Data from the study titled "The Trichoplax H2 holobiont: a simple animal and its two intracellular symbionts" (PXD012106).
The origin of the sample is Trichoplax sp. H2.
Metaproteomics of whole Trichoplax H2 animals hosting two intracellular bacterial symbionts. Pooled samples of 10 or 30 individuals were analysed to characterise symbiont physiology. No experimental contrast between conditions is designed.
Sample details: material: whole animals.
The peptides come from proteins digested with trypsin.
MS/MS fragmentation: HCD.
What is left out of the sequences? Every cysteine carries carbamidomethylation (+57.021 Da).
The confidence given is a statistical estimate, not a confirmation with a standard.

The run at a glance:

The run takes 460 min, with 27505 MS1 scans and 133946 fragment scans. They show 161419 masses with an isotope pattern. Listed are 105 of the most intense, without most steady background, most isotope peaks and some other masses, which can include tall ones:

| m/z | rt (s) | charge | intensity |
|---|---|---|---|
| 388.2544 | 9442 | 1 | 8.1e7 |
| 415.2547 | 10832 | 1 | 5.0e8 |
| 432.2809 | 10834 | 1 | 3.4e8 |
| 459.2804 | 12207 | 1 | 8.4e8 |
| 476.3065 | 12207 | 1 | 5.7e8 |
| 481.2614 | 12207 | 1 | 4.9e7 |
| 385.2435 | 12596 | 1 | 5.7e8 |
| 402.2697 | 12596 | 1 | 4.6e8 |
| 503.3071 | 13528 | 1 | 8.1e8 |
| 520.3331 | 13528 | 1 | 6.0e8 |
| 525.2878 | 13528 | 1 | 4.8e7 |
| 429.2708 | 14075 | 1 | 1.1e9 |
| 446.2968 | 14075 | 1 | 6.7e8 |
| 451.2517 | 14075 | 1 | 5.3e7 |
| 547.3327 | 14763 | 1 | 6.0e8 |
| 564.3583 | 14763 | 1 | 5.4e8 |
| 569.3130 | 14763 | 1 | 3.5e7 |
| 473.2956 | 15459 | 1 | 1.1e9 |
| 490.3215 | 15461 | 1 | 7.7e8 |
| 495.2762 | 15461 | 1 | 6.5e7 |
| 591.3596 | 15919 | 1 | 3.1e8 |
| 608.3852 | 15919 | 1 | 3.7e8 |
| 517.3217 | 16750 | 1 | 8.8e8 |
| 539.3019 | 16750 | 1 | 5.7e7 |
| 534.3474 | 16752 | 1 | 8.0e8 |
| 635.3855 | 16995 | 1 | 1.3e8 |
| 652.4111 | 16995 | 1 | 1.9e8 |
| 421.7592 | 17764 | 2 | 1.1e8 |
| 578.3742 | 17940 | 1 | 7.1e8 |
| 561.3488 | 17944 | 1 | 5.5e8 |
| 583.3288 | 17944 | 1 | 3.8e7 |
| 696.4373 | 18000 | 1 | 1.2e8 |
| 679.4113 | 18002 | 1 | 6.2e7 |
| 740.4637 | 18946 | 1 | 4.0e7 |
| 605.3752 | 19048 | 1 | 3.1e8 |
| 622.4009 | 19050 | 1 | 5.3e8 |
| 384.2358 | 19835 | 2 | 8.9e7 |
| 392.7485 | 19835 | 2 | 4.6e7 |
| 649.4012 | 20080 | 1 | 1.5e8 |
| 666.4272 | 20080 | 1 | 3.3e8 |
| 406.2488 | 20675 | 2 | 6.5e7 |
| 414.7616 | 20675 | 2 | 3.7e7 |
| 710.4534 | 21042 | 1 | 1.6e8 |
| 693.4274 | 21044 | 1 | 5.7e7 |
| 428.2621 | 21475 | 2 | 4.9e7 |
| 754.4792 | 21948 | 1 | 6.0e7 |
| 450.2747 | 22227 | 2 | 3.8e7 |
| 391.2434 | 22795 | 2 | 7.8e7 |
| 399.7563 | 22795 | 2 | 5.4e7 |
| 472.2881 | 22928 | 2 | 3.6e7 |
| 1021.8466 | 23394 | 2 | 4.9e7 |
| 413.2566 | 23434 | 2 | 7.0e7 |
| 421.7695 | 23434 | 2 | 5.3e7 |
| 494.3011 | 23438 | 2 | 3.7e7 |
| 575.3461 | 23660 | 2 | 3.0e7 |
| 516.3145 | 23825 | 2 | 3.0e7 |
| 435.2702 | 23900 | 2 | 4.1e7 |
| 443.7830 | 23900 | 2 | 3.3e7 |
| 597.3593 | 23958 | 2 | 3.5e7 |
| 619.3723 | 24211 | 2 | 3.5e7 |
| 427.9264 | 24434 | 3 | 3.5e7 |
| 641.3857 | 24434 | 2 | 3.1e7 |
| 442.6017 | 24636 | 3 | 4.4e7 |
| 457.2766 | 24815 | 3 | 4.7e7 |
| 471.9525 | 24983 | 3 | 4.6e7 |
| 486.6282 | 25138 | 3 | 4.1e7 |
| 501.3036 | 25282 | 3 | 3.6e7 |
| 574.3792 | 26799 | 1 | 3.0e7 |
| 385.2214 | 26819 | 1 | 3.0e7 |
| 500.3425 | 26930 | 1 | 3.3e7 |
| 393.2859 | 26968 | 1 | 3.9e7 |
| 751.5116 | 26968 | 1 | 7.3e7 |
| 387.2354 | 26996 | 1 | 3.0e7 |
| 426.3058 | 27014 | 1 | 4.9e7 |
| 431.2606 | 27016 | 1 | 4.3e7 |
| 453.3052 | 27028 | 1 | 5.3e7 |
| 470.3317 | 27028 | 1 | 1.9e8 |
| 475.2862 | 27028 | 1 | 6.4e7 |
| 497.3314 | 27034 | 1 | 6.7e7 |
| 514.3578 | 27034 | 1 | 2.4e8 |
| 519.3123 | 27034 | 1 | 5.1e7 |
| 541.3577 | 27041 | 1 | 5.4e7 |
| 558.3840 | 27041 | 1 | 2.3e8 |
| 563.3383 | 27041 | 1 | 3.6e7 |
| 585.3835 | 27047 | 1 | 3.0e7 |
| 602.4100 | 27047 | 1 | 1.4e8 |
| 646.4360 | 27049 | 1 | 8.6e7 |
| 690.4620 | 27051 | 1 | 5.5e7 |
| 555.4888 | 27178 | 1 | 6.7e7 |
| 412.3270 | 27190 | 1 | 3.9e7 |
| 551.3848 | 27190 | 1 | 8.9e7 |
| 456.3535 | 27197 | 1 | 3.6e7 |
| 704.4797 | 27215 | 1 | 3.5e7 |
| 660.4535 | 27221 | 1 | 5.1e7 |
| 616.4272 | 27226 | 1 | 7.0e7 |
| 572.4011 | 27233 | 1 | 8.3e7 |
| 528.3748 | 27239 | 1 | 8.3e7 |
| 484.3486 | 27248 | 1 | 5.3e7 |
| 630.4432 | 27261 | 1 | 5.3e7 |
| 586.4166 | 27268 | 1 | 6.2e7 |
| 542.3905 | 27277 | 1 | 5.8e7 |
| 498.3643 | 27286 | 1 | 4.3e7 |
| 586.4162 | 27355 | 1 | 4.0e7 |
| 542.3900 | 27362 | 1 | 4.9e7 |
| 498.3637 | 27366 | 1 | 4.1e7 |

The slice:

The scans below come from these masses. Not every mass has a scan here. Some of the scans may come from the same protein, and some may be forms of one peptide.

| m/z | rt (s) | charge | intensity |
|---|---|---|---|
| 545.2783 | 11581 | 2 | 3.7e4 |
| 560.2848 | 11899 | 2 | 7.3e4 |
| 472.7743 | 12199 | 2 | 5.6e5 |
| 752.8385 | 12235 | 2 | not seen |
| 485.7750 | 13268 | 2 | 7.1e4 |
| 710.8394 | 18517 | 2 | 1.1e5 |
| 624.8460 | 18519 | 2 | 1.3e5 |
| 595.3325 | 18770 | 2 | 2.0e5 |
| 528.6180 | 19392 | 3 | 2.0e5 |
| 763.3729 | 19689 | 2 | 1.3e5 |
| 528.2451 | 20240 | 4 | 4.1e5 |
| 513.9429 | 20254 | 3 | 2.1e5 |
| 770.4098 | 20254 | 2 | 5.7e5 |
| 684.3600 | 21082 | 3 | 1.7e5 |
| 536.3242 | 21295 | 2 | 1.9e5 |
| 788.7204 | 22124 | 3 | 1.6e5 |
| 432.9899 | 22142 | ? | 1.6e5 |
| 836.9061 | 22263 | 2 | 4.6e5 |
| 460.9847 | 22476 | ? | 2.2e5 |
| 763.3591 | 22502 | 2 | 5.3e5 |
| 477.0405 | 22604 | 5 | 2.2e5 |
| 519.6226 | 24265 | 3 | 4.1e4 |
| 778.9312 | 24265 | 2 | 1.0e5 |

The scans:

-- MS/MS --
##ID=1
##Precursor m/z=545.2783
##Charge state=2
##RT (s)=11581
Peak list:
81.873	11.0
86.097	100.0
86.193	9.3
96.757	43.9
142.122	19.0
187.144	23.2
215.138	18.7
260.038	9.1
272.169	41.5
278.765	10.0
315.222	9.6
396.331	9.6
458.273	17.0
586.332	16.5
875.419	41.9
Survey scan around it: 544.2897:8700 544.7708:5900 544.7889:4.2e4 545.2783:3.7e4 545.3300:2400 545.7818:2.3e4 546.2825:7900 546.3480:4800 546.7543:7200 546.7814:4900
Best match: none found

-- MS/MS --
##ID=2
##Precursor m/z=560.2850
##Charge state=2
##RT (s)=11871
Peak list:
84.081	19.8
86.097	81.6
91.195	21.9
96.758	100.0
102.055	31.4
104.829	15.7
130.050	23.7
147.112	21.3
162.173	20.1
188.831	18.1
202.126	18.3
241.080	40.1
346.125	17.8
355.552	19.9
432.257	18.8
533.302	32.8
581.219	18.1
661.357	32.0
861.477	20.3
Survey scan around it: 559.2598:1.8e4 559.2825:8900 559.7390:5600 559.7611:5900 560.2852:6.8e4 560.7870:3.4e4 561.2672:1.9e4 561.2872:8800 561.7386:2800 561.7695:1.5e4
Best match: (ac)-SESLQTERK (confidence 99%)
Protein: Acyl-coenzyme A oxidase (TRIADDRAFT_64114, B3S2B5, Trichoplax adhaerens)
Assignments: {"imm(L/I)": 86.097, "b(2)-H2O": 241.080, "y(4)": 533.302, "y(5)": 661.357, "a(1)": 102.055, "b(1)": 130.050, "y(1)": 147.112, "y(7)": 861.477, "imm(K-NH3)": 84.081, "y(3)": 432.257, "b(3)": 346.125}

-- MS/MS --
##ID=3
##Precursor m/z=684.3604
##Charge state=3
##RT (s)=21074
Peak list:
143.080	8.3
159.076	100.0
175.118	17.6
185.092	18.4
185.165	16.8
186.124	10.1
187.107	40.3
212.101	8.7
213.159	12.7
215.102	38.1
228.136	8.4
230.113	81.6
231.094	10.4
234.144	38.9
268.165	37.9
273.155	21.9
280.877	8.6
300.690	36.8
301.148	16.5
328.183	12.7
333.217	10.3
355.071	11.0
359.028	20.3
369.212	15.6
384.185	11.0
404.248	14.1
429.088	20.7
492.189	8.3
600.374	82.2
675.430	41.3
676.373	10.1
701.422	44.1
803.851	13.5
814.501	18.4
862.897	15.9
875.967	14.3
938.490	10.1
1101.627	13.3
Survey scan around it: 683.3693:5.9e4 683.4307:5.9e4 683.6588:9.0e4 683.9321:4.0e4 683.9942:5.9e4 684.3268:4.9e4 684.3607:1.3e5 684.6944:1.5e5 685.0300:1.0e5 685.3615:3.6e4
Best match: SAAATESGKFASEITPVAVSK (confidence 99%)
Protein: acetyl-CoA C-acetyltransferase (TRIADDRAFT_60963, B3S9M7, Trichoplax adhaerens)
Assignments: {"b(2)": 159.076, "y(6)": 600.374, "b(3)": 230.113, "y(7)": 701.422, "internal-VS": 187.107, "y(2)": 234.144, "internal-PVA": 268.165, "y(6)++": 300.690, "a(4)": 273.155, "y(8)": 814.501, "b(4)": 301.148, "internal-TPVA": 369.212, "y(17)++": 875.967, "y(4)": 404.248, "y(11)": 1101.627, "b(5)-H2O": 384.185, "y(3)": 333.217, "y(19)-NH3++": 938.490, "internal-GK": 186.124, "b(3)-H2O": 212.101, "internal-AA": 143.080}

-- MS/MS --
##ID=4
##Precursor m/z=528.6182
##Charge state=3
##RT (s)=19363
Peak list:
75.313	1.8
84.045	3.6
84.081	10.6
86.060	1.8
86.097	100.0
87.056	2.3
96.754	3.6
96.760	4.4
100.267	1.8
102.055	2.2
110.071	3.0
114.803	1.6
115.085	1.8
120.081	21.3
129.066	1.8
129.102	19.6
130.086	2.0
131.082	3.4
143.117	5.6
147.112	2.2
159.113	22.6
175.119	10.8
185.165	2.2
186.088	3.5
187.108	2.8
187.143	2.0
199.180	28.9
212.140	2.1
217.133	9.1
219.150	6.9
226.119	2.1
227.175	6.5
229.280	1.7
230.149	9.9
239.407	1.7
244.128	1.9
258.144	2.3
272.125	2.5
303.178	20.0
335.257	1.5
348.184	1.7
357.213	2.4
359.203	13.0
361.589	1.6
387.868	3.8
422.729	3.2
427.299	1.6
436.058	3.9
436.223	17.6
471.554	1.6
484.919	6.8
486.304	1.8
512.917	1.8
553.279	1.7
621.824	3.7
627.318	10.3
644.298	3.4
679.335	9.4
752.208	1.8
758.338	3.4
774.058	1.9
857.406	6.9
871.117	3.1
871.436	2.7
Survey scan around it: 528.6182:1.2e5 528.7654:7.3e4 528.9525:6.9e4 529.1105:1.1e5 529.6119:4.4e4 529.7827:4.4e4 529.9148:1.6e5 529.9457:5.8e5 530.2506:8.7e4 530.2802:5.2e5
Best match: IIDGVTKVNPEDQR (confidence 99%)
Protein: Elongin-B (TRIADDRAFT_59247, B3S597, Trichoplax adhaerens)
Assignments: {"imm(L/I)": 86.097, "a(2)": 199.180, "y(2)": 303.178, "y(1)": 175.119, "imm(K-NH3)": 84.081, "internal-TK": 230.149, "y(12)++": 679.335, "y(7)": 857.406, "b(2)": 227.175, "y(11)++": 621.824, "imm(E-H2O)": 84.045, "y(6)": 758.338, "y(5)": 644.298, "internal-DGV": 272.125, "imm(N)": 87.056, "internal-GVT": 258.144, "imm(E)": 102.055, "internal-TK-H2O": 212.140}

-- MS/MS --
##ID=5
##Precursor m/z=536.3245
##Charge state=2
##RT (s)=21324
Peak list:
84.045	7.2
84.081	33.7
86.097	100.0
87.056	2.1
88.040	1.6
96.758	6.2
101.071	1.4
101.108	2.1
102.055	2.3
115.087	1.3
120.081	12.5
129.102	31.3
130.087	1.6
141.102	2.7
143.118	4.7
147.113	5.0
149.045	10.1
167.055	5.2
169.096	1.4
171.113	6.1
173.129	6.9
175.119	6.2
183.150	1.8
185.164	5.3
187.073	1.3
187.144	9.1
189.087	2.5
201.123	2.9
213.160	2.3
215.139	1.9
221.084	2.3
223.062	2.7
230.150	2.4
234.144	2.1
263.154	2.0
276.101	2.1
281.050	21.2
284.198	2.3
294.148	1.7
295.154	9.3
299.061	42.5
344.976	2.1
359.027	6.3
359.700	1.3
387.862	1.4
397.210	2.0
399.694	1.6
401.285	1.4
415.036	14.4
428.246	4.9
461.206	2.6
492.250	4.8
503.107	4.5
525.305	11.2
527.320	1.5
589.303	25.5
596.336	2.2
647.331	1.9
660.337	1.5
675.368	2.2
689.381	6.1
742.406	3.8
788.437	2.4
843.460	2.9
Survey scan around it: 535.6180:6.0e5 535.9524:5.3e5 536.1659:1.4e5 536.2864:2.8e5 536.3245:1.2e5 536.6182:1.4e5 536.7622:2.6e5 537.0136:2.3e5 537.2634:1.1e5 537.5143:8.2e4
Best match: LGLVDQLVSK (confidence 98%)
Protein: Enoyl-CoA delta isomerase 1, mitochondrial (TRIADDRAFT_31655, B3S9B8, Trichoplax adhaerens)
Assignments: {"imm(L/I)": 86.097, "imm(K-NH3)": 84.081, "y(1)-H2O": 129.102, "imm(Q-NH3)": 84.045, "y(6)": 689.381, "b(2)": 171.113, "y(1)": 147.113, "a(2)": 143.118, "b(3)": 284.198, "y(2)": 234.144, "imm(K)": 101.108, "y(1)-NH3": 130.087, "imm(D)": 88.040, "prec-H2O++": 527.320, "imm(Q)": 101.071}

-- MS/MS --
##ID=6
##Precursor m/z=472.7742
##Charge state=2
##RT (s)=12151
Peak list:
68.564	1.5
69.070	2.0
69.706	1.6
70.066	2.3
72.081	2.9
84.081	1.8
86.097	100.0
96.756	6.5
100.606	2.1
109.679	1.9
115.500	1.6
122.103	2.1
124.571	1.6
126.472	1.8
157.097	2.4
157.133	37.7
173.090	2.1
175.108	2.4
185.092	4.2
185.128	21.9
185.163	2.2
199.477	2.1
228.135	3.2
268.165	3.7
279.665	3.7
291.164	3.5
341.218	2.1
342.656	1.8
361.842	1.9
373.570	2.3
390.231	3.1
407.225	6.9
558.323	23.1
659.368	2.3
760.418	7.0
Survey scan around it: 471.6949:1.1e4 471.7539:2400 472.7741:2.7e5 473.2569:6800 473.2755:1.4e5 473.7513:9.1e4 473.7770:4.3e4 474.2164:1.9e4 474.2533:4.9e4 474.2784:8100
Best match: IATTPAVGSK (confidence 99%)
Protein: Hyaluronan/mRNA-binding protein domain-containing protein (TRIADDRAFT_59408, B3S4Z8, Trichoplax adhaerens)
Assignments: {"imm(L/I)": 86.097, "a(2)": 157.133, "y(6)": 558.323, "b(2)": 185.128, "y(8)": 760.418, "y(9)-H2O++": 407.225, "y(6)++": 279.665, "b(3)-H2O": 268.165, "y(3)": 291.164, "internal-AVG": 228.135, "y(4)": 390.231, "imm(V)": 72.081, "internal-VG": 157.097, "y(7)": 659.368, "imm(P)": 70.066, "internal-AT": 173.090, "imm(K-NH3)": 84.081}

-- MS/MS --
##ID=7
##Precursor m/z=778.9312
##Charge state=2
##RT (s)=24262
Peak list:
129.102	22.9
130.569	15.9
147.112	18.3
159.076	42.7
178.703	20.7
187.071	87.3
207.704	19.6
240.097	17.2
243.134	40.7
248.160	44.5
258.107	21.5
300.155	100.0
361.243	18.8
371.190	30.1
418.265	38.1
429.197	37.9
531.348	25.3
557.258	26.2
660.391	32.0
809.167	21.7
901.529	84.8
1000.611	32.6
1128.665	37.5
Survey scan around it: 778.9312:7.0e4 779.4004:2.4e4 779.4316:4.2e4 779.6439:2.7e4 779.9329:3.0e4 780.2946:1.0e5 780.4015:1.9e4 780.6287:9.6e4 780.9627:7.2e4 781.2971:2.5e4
Best match: DALEQVIQELGITK (confidence 99%)
Protein: GCS light chain (TRIADDRAFT_63651, B3RP58, Trichoplax adhaerens)
Assignments: {"b(3)": 300.155, "b(2)": 187.071, "y(8)": 901.529, "y(2)": 248.160, "a(2)": 159.076, "internal-LE": 243.134, "y(4)": 418.265, "b(4)": 429.197, "y(10)": 1128.665, "y(9)": 1000.611, "y(6)": 660.391, "internal-LEQ": 371.190, "b(5)": 557.258, "y(5)": 531.348, "y(1)-H2O": 129.102, "internal-EQ": 258.107, "y(3)": 361.243, "y(1)": 147.112, "internal-EQ-H2O": 240.097}

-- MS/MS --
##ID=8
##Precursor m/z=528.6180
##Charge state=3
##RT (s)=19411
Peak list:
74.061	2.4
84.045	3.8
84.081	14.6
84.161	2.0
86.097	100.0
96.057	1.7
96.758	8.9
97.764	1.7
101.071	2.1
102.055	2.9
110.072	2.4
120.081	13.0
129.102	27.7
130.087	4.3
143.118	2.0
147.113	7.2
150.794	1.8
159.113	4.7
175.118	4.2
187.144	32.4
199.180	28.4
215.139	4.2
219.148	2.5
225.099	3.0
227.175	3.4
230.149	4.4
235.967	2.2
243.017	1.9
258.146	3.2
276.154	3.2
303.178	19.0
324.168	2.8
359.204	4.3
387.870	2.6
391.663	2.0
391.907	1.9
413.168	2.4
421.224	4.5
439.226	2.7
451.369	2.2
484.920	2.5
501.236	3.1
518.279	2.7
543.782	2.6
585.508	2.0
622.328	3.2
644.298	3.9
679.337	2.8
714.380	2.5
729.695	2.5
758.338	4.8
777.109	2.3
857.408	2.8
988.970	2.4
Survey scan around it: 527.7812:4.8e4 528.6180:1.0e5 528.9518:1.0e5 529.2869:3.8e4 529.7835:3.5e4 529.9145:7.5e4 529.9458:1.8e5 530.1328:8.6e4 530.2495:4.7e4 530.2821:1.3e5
The same precursor as scan 4. The peaks in common include that scan's b(2), y(1), y(2), y(5), y(6), y(7) and y(12)++.
Best match: IIDGVTKVNPEDQR (confidence 99%)
Protein: Elongin-B (TRIADDRAFT_59247, B3S597, Trichoplax adhaerens)
Assignments: {"imm(L/I)": 86.097, "a(2)": 199.180, "y(2)": 303.178, "imm(K-NH3)": 84.081, "y(6)": 758.338, "internal-TK": 230.149, "y(1)": 175.118, "y(5)": 644.298, "imm(E-H2O)": 84.045, "b(2)": 227.175, "internal-GVT": 258.146, "imm(E)": 102.055, "y(7)": 857.408, "y(12)++": 679.337, "y(9)++": 543.782, "imm(T)": 74.061, "imm(Q)": 101.071}

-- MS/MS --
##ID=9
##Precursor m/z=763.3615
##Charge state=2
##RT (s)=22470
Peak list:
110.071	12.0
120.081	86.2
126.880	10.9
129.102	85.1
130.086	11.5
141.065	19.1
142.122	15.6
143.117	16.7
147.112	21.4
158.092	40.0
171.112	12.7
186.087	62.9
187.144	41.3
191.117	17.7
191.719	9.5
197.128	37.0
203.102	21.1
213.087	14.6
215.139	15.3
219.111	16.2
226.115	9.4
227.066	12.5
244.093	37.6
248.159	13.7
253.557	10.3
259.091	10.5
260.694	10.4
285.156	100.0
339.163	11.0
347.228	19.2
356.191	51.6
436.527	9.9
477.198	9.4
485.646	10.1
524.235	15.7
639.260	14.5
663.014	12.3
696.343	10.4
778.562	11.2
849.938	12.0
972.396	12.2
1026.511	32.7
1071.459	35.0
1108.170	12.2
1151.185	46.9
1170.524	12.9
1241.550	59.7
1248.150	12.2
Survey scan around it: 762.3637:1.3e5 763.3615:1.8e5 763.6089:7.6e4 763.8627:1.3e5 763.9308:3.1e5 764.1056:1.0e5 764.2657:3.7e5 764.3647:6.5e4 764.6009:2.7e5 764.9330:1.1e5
Best match: NAVAVVDAFDFDDK (confidence 99%)
Protein: Acyl-coenzyme A oxidase (TRIADDRAFT_64114, B3S2B5, Trichoplax adhaerens)
Assignments: {"b(3)": 285.156, "imm(F)": 120.081, "y(1)-H2O": 129.102, "b(2)": 186.087, "y(11)": 1241.550, "b(4)": 356.191, "a(2)": 158.092, "y(9)": 1071.459, "y(1)": 147.112, "internal-AF-CO": 191.117, "internal-AV-CO": 143.117, "internal-AF": 219.111, "y(4)": 524.235, "y(5)": 639.260, "y(10)": 1170.524, "internal-AV": 171.112, "y(8)": 972.396, "y(1)-NH3": 130.086, "b(4)-NH3": 339.163}

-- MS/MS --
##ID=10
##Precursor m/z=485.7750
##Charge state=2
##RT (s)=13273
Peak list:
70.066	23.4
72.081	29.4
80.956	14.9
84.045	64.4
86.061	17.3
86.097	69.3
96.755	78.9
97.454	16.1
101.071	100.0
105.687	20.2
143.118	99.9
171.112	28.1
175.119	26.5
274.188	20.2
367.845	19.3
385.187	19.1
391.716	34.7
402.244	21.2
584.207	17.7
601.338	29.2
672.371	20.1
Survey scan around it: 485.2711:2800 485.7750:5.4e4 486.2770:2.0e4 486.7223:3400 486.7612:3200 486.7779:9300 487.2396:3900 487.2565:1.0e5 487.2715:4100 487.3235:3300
Best match: GLQAAQQVR (confidence 99%)
Protein: Retinol dehydrogenase 14 (TRIADDRAFT_49836, B3RKD0, Trichoplax adhaerens)
Assignments: {"imm(Q)": 101.071, "a(2)": 143.118, "imm(L/I)": 86.097, "imm(Q-NH3)": 84.045, "imm(V)": 72.081, "y(5)": 601.338, "b(2)": 171.112, "y(1)": 175.119, "y(3)": 402.244, "y(2)": 274.188, "y(6)": 672.371}

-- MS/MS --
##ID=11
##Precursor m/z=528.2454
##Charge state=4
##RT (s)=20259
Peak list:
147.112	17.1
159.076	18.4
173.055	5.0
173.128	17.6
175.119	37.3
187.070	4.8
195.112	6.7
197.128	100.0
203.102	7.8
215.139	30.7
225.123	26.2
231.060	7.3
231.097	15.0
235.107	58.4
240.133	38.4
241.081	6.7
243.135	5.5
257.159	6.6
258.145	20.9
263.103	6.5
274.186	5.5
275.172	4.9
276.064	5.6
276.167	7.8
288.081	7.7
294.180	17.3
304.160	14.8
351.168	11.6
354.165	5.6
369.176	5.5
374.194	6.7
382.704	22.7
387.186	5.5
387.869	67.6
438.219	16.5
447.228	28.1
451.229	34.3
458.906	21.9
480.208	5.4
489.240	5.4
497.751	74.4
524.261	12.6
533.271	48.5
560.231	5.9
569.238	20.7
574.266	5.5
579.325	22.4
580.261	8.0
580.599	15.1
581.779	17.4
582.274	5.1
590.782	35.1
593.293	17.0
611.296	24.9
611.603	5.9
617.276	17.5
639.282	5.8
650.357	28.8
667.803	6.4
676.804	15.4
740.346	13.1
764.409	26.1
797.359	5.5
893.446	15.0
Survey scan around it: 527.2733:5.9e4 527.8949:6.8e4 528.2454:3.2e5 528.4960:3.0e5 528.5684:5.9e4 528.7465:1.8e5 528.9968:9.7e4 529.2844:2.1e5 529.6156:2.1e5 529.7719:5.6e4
Best match: ELEKEEGDDATENAKFER (confidence 99%)
Protein: Hyaluronan/mRNA-binding protein domain-containing protein (TRIADDRAFT_59408, B3S4Z8, Trichoplax adhaerens)
Assignments: {"y(8)++": 497.751, "y(9)++": 533.271, "internal-EK-H2O": 240.133, "y(1)": 175.119, "y(10)++": 590.782, "y(3)": 451.229, "a(2)": 215.139, "y(5)": 650.357, "y(7)++": 447.228, "b(2)-H2O": 225.123, "y(6)": 764.409, "b(5)-H2O": 611.296, "y(6)++": 382.704, "y(4)": 579.325, "internal-EK": 258.145, "internal-EG-CO": 159.076, "y(10)-H2O++": 581.779, "y(7)-H2O++": 438.219, "y(12)++": 676.804, "y(15)+++ isotope": 580.599, "internal-TE": 231.097, "y(7)": 893.446, "y(2)": 304.160, "b(6)-H2O": 740.346, "y(9)-H2O++": 524.261, "y(15)+++": 580.261, "internal-TE-CO": 203.102, "internal-GDD": 288.081, "internal-DD": 231.060, "y(6)-NH3++": 374.194, "y(12)-H2O++": 667.803, "y(11)-H2O++": 639.282, "b(3)-H2O": 354.165, "b(2)": 243.135, "internal-EKE-H2O": 369.176, "b(7)-H2O": 797.359, "internal-EKE": 387.186, "y(8)-NH3++": 489.240, "y(10)-NH3++": 582.274, "internal-GD": 173.055, "internal-EG": 187.070}

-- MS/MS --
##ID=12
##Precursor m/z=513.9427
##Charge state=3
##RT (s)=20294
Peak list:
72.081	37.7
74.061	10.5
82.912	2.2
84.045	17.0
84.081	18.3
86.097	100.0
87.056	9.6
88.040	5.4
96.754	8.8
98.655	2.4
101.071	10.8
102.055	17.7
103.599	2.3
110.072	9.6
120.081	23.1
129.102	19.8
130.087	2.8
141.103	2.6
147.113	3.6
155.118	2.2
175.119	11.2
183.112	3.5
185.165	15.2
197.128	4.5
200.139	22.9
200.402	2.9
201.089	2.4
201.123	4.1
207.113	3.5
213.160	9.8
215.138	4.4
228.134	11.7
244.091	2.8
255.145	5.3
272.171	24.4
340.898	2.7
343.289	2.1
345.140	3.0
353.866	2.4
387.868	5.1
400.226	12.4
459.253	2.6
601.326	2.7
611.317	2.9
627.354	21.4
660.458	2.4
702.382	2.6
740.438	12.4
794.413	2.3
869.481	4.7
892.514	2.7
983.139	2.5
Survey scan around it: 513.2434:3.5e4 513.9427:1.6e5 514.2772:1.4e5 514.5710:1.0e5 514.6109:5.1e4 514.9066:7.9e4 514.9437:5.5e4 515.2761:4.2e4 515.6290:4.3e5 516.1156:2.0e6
Best match: NLTDQVEINLQPR (confidence 99%)
Protein: Hyaluronan/mRNA-binding protein domain-containing protein (TRIADDRAFT_59408, B3S4Z8, Trichoplax adhaerens)
Assignments: {"imm(L/I)": 86.097, "imm(V)": 72.081, "y(2)": 272.171, "a(2)": 200.139, "y(5)": 627.354, "imm(E)": 102.055, "imm(E-H2O)": 84.045, "y(3)": 400.226, "y(6)": 740.438, "b(2)": 228.134, "y(1)": 175.119, "imm(Q)": 101.071, "imm(T)": 74.061, "a(1)": 87.056, "imm(D)": 88.040, "y(2)-NH3": 255.145, "y(7)": 869.481, "internal-LT-H2O": 197.128, "internal-LT": 215.138, "internal-TDQ": 345.140, "internal-DQ": 244.091}

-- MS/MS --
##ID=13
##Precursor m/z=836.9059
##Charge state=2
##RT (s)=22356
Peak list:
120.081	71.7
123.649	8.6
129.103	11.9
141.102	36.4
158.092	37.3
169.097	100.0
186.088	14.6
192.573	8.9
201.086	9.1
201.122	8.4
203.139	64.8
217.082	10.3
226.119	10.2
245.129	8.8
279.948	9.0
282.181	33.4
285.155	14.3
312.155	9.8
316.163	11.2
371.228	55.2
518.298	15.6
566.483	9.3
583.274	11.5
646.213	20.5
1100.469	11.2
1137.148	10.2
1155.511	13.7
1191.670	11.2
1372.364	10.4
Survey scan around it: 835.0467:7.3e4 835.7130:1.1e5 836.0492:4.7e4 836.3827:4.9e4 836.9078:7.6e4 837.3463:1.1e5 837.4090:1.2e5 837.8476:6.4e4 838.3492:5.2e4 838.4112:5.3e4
Best match: EAAPDVSNELEFPALA (confidence 90%)
Protein: Hyaluronan/mRNA-binding protein domain-containing protein (TRIADDRAFT_59408, B3S4Z8, Trichoplax adhaerens)
Assignments: {"imm(F)": 120.081, "y(2)": 203.139, "y(4)": 371.228, "internal-PAL": 282.181, "y(5)": 518.298, "b(11)": 1155.511, "b(6)": 583.274, "internal-FPA": 316.163, "internal-PDV": 312.155, "b(2)": 201.086}

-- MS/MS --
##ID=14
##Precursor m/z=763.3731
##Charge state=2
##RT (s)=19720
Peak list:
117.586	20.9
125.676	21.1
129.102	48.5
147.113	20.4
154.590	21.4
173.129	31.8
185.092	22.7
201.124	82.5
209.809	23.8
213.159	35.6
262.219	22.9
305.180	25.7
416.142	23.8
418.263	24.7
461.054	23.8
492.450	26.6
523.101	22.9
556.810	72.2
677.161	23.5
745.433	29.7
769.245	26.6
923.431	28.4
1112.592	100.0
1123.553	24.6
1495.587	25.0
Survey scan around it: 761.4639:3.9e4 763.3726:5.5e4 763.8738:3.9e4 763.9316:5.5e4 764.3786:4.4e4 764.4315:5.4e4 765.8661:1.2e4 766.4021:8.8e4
Best match: ISSDSLNDFEISAK (confidence 90%)
Protein: GCS light chain (TRIADDRAFT_63651, B3RP58, Trichoplax adhaerens)
Assignments: {"b(2)": 201.124, "y(1)-H2O": 129.102, "a(2)": 173.129, "y(8)": 923.431, "y(3)": 305.180, "y(4)": 418.263, "y(10)": 1123.553, "y(1)": 147.113}

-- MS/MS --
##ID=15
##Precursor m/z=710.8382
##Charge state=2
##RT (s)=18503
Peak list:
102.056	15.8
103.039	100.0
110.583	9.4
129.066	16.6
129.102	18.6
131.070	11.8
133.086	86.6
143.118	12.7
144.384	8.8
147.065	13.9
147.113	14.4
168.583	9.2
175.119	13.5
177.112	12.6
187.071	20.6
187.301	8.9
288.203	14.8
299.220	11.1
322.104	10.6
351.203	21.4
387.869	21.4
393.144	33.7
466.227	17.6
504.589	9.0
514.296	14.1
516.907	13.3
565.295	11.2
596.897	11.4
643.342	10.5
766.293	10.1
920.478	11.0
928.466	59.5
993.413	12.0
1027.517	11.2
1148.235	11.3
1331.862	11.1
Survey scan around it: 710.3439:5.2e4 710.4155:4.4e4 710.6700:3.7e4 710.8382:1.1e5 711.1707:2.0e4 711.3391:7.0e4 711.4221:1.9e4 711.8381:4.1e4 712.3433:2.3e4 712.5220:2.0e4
Best match: AGEGGENQLVDGFK (confidence 90%)
Protein: Gamma-butyrobetaine dioxygenase (TRIADDRAFT_25346, B3RYG1, Trichoplax adhaerens)
Assignments: {"y(3)": 351.203, "y(1)-H2O": 129.102, "y(4)": 466.227, "b(2)": 129.066, "imm(E)": 102.056, "y(1)": 147.113, "y(5)": 565.295, "y(8)": 920.478}

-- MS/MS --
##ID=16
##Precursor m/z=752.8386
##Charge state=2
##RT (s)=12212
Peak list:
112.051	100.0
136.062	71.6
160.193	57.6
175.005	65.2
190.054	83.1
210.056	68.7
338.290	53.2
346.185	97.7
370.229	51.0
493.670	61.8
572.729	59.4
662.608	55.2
Best match: unassigned

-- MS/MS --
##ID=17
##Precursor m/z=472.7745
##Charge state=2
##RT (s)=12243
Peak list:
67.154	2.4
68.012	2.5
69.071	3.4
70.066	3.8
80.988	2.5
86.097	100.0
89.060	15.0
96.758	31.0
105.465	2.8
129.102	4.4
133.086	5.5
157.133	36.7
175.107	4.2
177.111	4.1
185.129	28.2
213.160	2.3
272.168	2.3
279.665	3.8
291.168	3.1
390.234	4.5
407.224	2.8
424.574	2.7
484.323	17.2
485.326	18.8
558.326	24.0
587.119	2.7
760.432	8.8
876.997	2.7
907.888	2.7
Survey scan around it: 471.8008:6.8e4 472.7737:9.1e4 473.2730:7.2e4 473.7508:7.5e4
The same precursor as scan 6, but 2 min later. Recurring here: that scan's b(2), y(3), y(4), y(6), y(6)++ and y(8).
Best match: IATTPAVGSK (confidence 90%)
Protein: Hyaluronan/mRNA-binding protein domain-containing protein (TRIADDRAFT_59408, B3S4Z8, Trichoplax adhaerens)
Assignments: {"imm(L/I)": 86.097, "a(2)": 157.133, "b(2)": 185.129, "y(6)": 558.326, "y(8)": 760.432, "y(4)": 390.234, "y(1)-H2O": 129.102, "imm(P)": 70.066, "y(6)++": 279.665, "y(3)": 291.168, "y(9)-H2O++": 407.224}

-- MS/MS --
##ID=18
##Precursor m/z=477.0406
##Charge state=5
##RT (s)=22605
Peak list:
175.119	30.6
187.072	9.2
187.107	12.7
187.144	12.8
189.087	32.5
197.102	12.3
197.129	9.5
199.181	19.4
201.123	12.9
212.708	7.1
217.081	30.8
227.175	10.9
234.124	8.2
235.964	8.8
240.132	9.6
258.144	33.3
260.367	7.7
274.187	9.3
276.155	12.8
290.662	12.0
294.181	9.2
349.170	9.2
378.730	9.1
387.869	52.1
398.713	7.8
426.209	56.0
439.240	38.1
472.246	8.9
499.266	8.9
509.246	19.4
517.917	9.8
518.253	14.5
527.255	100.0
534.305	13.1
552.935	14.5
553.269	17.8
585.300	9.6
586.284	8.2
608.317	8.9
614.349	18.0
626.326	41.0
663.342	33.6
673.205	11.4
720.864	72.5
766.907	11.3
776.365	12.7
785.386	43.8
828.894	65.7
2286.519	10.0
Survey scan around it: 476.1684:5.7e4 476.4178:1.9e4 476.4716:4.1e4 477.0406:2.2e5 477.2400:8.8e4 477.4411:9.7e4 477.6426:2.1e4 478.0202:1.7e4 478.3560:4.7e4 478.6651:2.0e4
Best match: GRPDTVVSEDEEFRKVNFEK (confidence 90%)
Protein: acetyl-CoA C-acetyltransferase (TRIADDRAFT_60963, B3S9M7, Trichoplax adhaerens)
Assignments: {"b(5)": 527.255, "y(11)++": 720.864, "y(13)++": 828.894, "b(4)": 426.209, "y(12)++": 785.386, "b(6)": 626.326, "y(10)++": 663.342, "y(2)-H2O": 258.144, "internal-DT-CO": 189.087, "internal-DT": 217.081, "b(5)-H2O": 509.246, "y(13)+++ isotope": 553.269, "y(13)+++": 552.935, "y(8)++": 534.305, "internal-TV": 201.123, "y(2)": 276.155, "internal-VS": 187.107, "y(12)-H2O++": 776.365, "b(2)-NH3": 197.102, "b(6)-H2O": 608.317, "a(5)": 499.266}

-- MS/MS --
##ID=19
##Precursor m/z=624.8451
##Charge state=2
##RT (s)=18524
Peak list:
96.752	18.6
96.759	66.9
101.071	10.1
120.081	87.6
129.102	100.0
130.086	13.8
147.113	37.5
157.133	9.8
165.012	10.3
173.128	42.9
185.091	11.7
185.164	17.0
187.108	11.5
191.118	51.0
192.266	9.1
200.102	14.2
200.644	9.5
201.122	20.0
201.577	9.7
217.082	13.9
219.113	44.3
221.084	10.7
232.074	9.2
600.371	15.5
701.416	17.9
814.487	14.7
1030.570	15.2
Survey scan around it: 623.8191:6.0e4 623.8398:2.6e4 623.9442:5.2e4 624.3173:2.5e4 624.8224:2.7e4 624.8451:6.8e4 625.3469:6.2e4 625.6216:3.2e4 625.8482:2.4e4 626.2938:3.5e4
Best match: FASEITPVAVSK (confidence 90%)
Protein: acetyl-CoA C-acetyltransferase (TRIADDRAFT_60963, B3S9M7, Trichoplax adhaerens)
Assignments: {"y(1)-H2O": 129.102, "imm(F)": 120.081, "a(2)": 191.118, "b(2)": 219.113, "y(1)": 147.113, "y(7)": 701.416, "y(6)": 600.371, "y(10)": 1030.570, "internal-SE": 217.082, "y(1)-NH3": 130.086, "internal-VS": 187.108}

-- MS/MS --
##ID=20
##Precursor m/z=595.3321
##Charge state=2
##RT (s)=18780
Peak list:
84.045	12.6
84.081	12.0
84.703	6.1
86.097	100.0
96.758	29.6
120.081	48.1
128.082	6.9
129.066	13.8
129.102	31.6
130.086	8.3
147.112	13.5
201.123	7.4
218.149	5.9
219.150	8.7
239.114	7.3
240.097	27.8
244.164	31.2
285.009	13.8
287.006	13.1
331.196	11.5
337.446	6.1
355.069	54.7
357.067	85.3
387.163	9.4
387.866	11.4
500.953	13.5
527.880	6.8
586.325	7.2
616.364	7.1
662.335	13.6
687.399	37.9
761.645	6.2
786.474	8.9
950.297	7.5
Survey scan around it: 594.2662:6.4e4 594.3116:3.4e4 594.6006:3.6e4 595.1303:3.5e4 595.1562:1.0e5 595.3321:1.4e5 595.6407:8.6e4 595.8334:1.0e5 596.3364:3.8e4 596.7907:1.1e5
Best match: QQFVATLASPK (confidence 99%)
Protein: Enoyl-CoA delta isomerase 1, mitochondrial (TRIADDRAFT_31655, B3S9B8, Trichoplax adhaerens)
Assignments: {"imm(L/I)": 86.097, "imm(F)": 120.081, "y(7)": 687.399, "y(1)-H2O": 129.102, "y(2)": 244.164, "b(2)-NH3": 240.097, "y(1)": 147.112, "imm(Q-NH3)": 84.045, "imm(K-NH3)": 84.081, "y(3)": 331.196, "b(3)-NH3": 387.163, "y(8)": 786.474, "y(1)-NH3": 130.086, "b(2)-H2O": 239.114, "prec-H2O++": 586.325, "y(6)": 616.364}

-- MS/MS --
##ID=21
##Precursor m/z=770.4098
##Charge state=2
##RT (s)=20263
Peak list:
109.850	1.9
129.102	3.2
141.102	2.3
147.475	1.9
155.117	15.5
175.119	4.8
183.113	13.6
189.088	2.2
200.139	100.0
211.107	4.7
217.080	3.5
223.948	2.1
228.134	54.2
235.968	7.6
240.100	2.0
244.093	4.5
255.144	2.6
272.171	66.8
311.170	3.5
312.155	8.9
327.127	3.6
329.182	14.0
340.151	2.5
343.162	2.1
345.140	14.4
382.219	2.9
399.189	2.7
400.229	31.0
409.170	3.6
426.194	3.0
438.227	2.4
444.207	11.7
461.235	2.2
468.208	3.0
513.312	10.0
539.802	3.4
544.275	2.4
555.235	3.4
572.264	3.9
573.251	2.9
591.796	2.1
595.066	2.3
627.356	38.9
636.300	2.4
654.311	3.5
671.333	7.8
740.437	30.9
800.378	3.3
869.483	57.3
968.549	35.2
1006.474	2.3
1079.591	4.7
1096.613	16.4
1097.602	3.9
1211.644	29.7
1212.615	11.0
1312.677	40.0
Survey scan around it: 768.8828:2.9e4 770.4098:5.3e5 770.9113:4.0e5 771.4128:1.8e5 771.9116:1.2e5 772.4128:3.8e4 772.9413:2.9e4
The same neutral mass as scan 12, in a different charge state. The peaks in common include that scan's b(2), y(1), y(2), y(3), y(5), y(6) and y(7).
Best match: NLTDQVEINLQPR (confidence 99%)
Protein: Hyaluronan/mRNA-binding protein domain-containing protein (TRIADDRAFT_59408, B3S4Z8, Trichoplax adhaerens)
Assignments: {"a(2)": 200.139, "y(2)": 272.171, "y(7)": 869.483, "b(2)": 228.134, "y(11)": 1312.677, "y(5)": 627.356, "y(8)": 968.549, "y(3)": 400.229, "y(6)": 740.437, "y(10)": 1211.644, "y(9)": 1096.613, "internal-TDQ": 345.140, "b(3)": 329.182, "b(4)": 444.207, "y(4)": 513.312, "b(3)-NH3": 312.155, "b(6)": 671.333, "y(1)": 175.119, "b(2)-NH3": 211.107, "y(9)-NH3": 1079.591, "internal-DQ": 244.093, "b(5)": 572.264, "internal-TDQ-H2O": 327.127, "b(3)-H2O": 311.170, "b(6)-NH3": 654.311, "internal-TD": 217.080, "b(5)-NH3": 555.235, "y(9)-H2O++": 539.802, "b(7)": 800.378, "b(4)-H2O": 426.194, "y(3)-H2O": 382.219, "y(2)-NH3": 255.144, "a(5)": 544.275, "internal-TD-CO": 189.088, "internal-DQV": 343.162}

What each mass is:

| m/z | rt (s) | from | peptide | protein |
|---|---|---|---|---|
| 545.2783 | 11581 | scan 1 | unassigned | - |
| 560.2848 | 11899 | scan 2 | (ac)-SESLQTERK | Acyl-coenzyme A oxidase (B3S2B5) |
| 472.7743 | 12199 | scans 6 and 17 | IATTPAVGSK | Hyaluronan/mRNA-binding protein domain-containing protein (B3S4Z8) |
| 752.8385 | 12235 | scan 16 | unassigned | - |
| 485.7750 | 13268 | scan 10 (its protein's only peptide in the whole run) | GLQAAQQVR | Retinol dehydrogenase 14 (B3RKD0) (rests on one peptide) |
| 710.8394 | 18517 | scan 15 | AGEGGENQLVDGFK | Gamma-butyrobetaine dioxygenase (B3RYG1) |
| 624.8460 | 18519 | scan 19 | FASEITPVAVSK | acetyl-CoA C-acetyltransferase (B3S9M7) |
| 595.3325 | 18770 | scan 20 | QQFVATLASPK | Enoyl-CoA delta isomerase 1, mitochondrial (B3S9B8) |
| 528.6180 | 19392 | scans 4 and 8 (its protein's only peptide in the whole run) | IIDGVTKVNPEDQR | Elongin-B (B3S597) (rests on one peptide) |
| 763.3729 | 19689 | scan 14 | ISSDSLNDFEISAK | GCS light chain (B3RP58) |
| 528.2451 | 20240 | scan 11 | ELEKEEGDDATENAKFER | Hyaluronan/mRNA-binding protein domain-containing protein (B3S4Z8) |
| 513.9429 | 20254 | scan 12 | NLTDQVEINLQPR | Hyaluronan/mRNA-binding protein domain-containing protein (B3S4Z8) |
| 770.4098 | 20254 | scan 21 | NLTDQVEINLQPR | Hyaluronan/mRNA-binding protein domain-containing protein (B3S4Z8) |
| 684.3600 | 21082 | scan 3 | SAAATESGKFASEITPVAVSK | acetyl-CoA C-acetyltransferase (B3S9M7) |
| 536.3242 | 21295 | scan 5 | LGLVDQLVSK | Enoyl-CoA delta isomerase 1, mitochondrial (B3S9B8) |
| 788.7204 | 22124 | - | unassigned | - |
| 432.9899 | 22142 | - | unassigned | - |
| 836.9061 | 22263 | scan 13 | EAAPDVSNELEFPALA | Hyaluronan/mRNA-binding protein domain-containing protein (B3S4Z8) |
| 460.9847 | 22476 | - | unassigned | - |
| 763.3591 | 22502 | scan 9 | NAVAVVDAFDFDDK | Acyl-coenzyme A oxidase (B3S2B5) |
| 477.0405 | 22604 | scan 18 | GRPDTVVSEDEEFRKVNFEK | acetyl-CoA C-acetyltransferase (B3S9M7) |
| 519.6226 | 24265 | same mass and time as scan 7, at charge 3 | DALEQVIQELGITK | GCS light chain (B3RP58) |
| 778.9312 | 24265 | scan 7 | DALEQVIQELGITK | GCS light chain (B3RP58) |

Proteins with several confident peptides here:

- Scans 2 and 9: 2 peptides of Acyl-coenzyme A oxidase (TRIADDRAFT_64114, B3S2B5, Trichoplax adhaerens). These scans cover residues 2-10 and 543-556 of its 603 residues.
- Scans 3, 18 and 19: 3 peptides of acetyl-CoA C-acetyltransferase (TRIADDRAFT_60963, B3S9M7, Trichoplax adhaerens). These scans cover residues 210-230 and 232-251 of its 415 residues.
- Scans 5 and 20: 2 peptides of Enoyl-CoA delta isomerase 1, mitochondrial (TRIADDRAFT_31655, B3S9B8, Trichoplax adhaerens). These scans cover residues 160-169 and 215-225 of its 242 residues.
- Scans 6, 11, 12, 13, 17 and 21: 4 peptides of Hyaluronan/mRNA-binding protein domain-containing protein (TRIADDRAFT_59408, B3S4Z8, Trichoplax adhaerens). These scans cover residues 41-50, 308-325, 339-351 and 392-407 of its 407 residues.
- Scans 7 and 14: 2 peptides of GCS light chain (TRIADDRAFT_63651, B3RP58, Trichoplax adhaerens). These scans cover residues 71-84 and 97-110 of its 259 residues.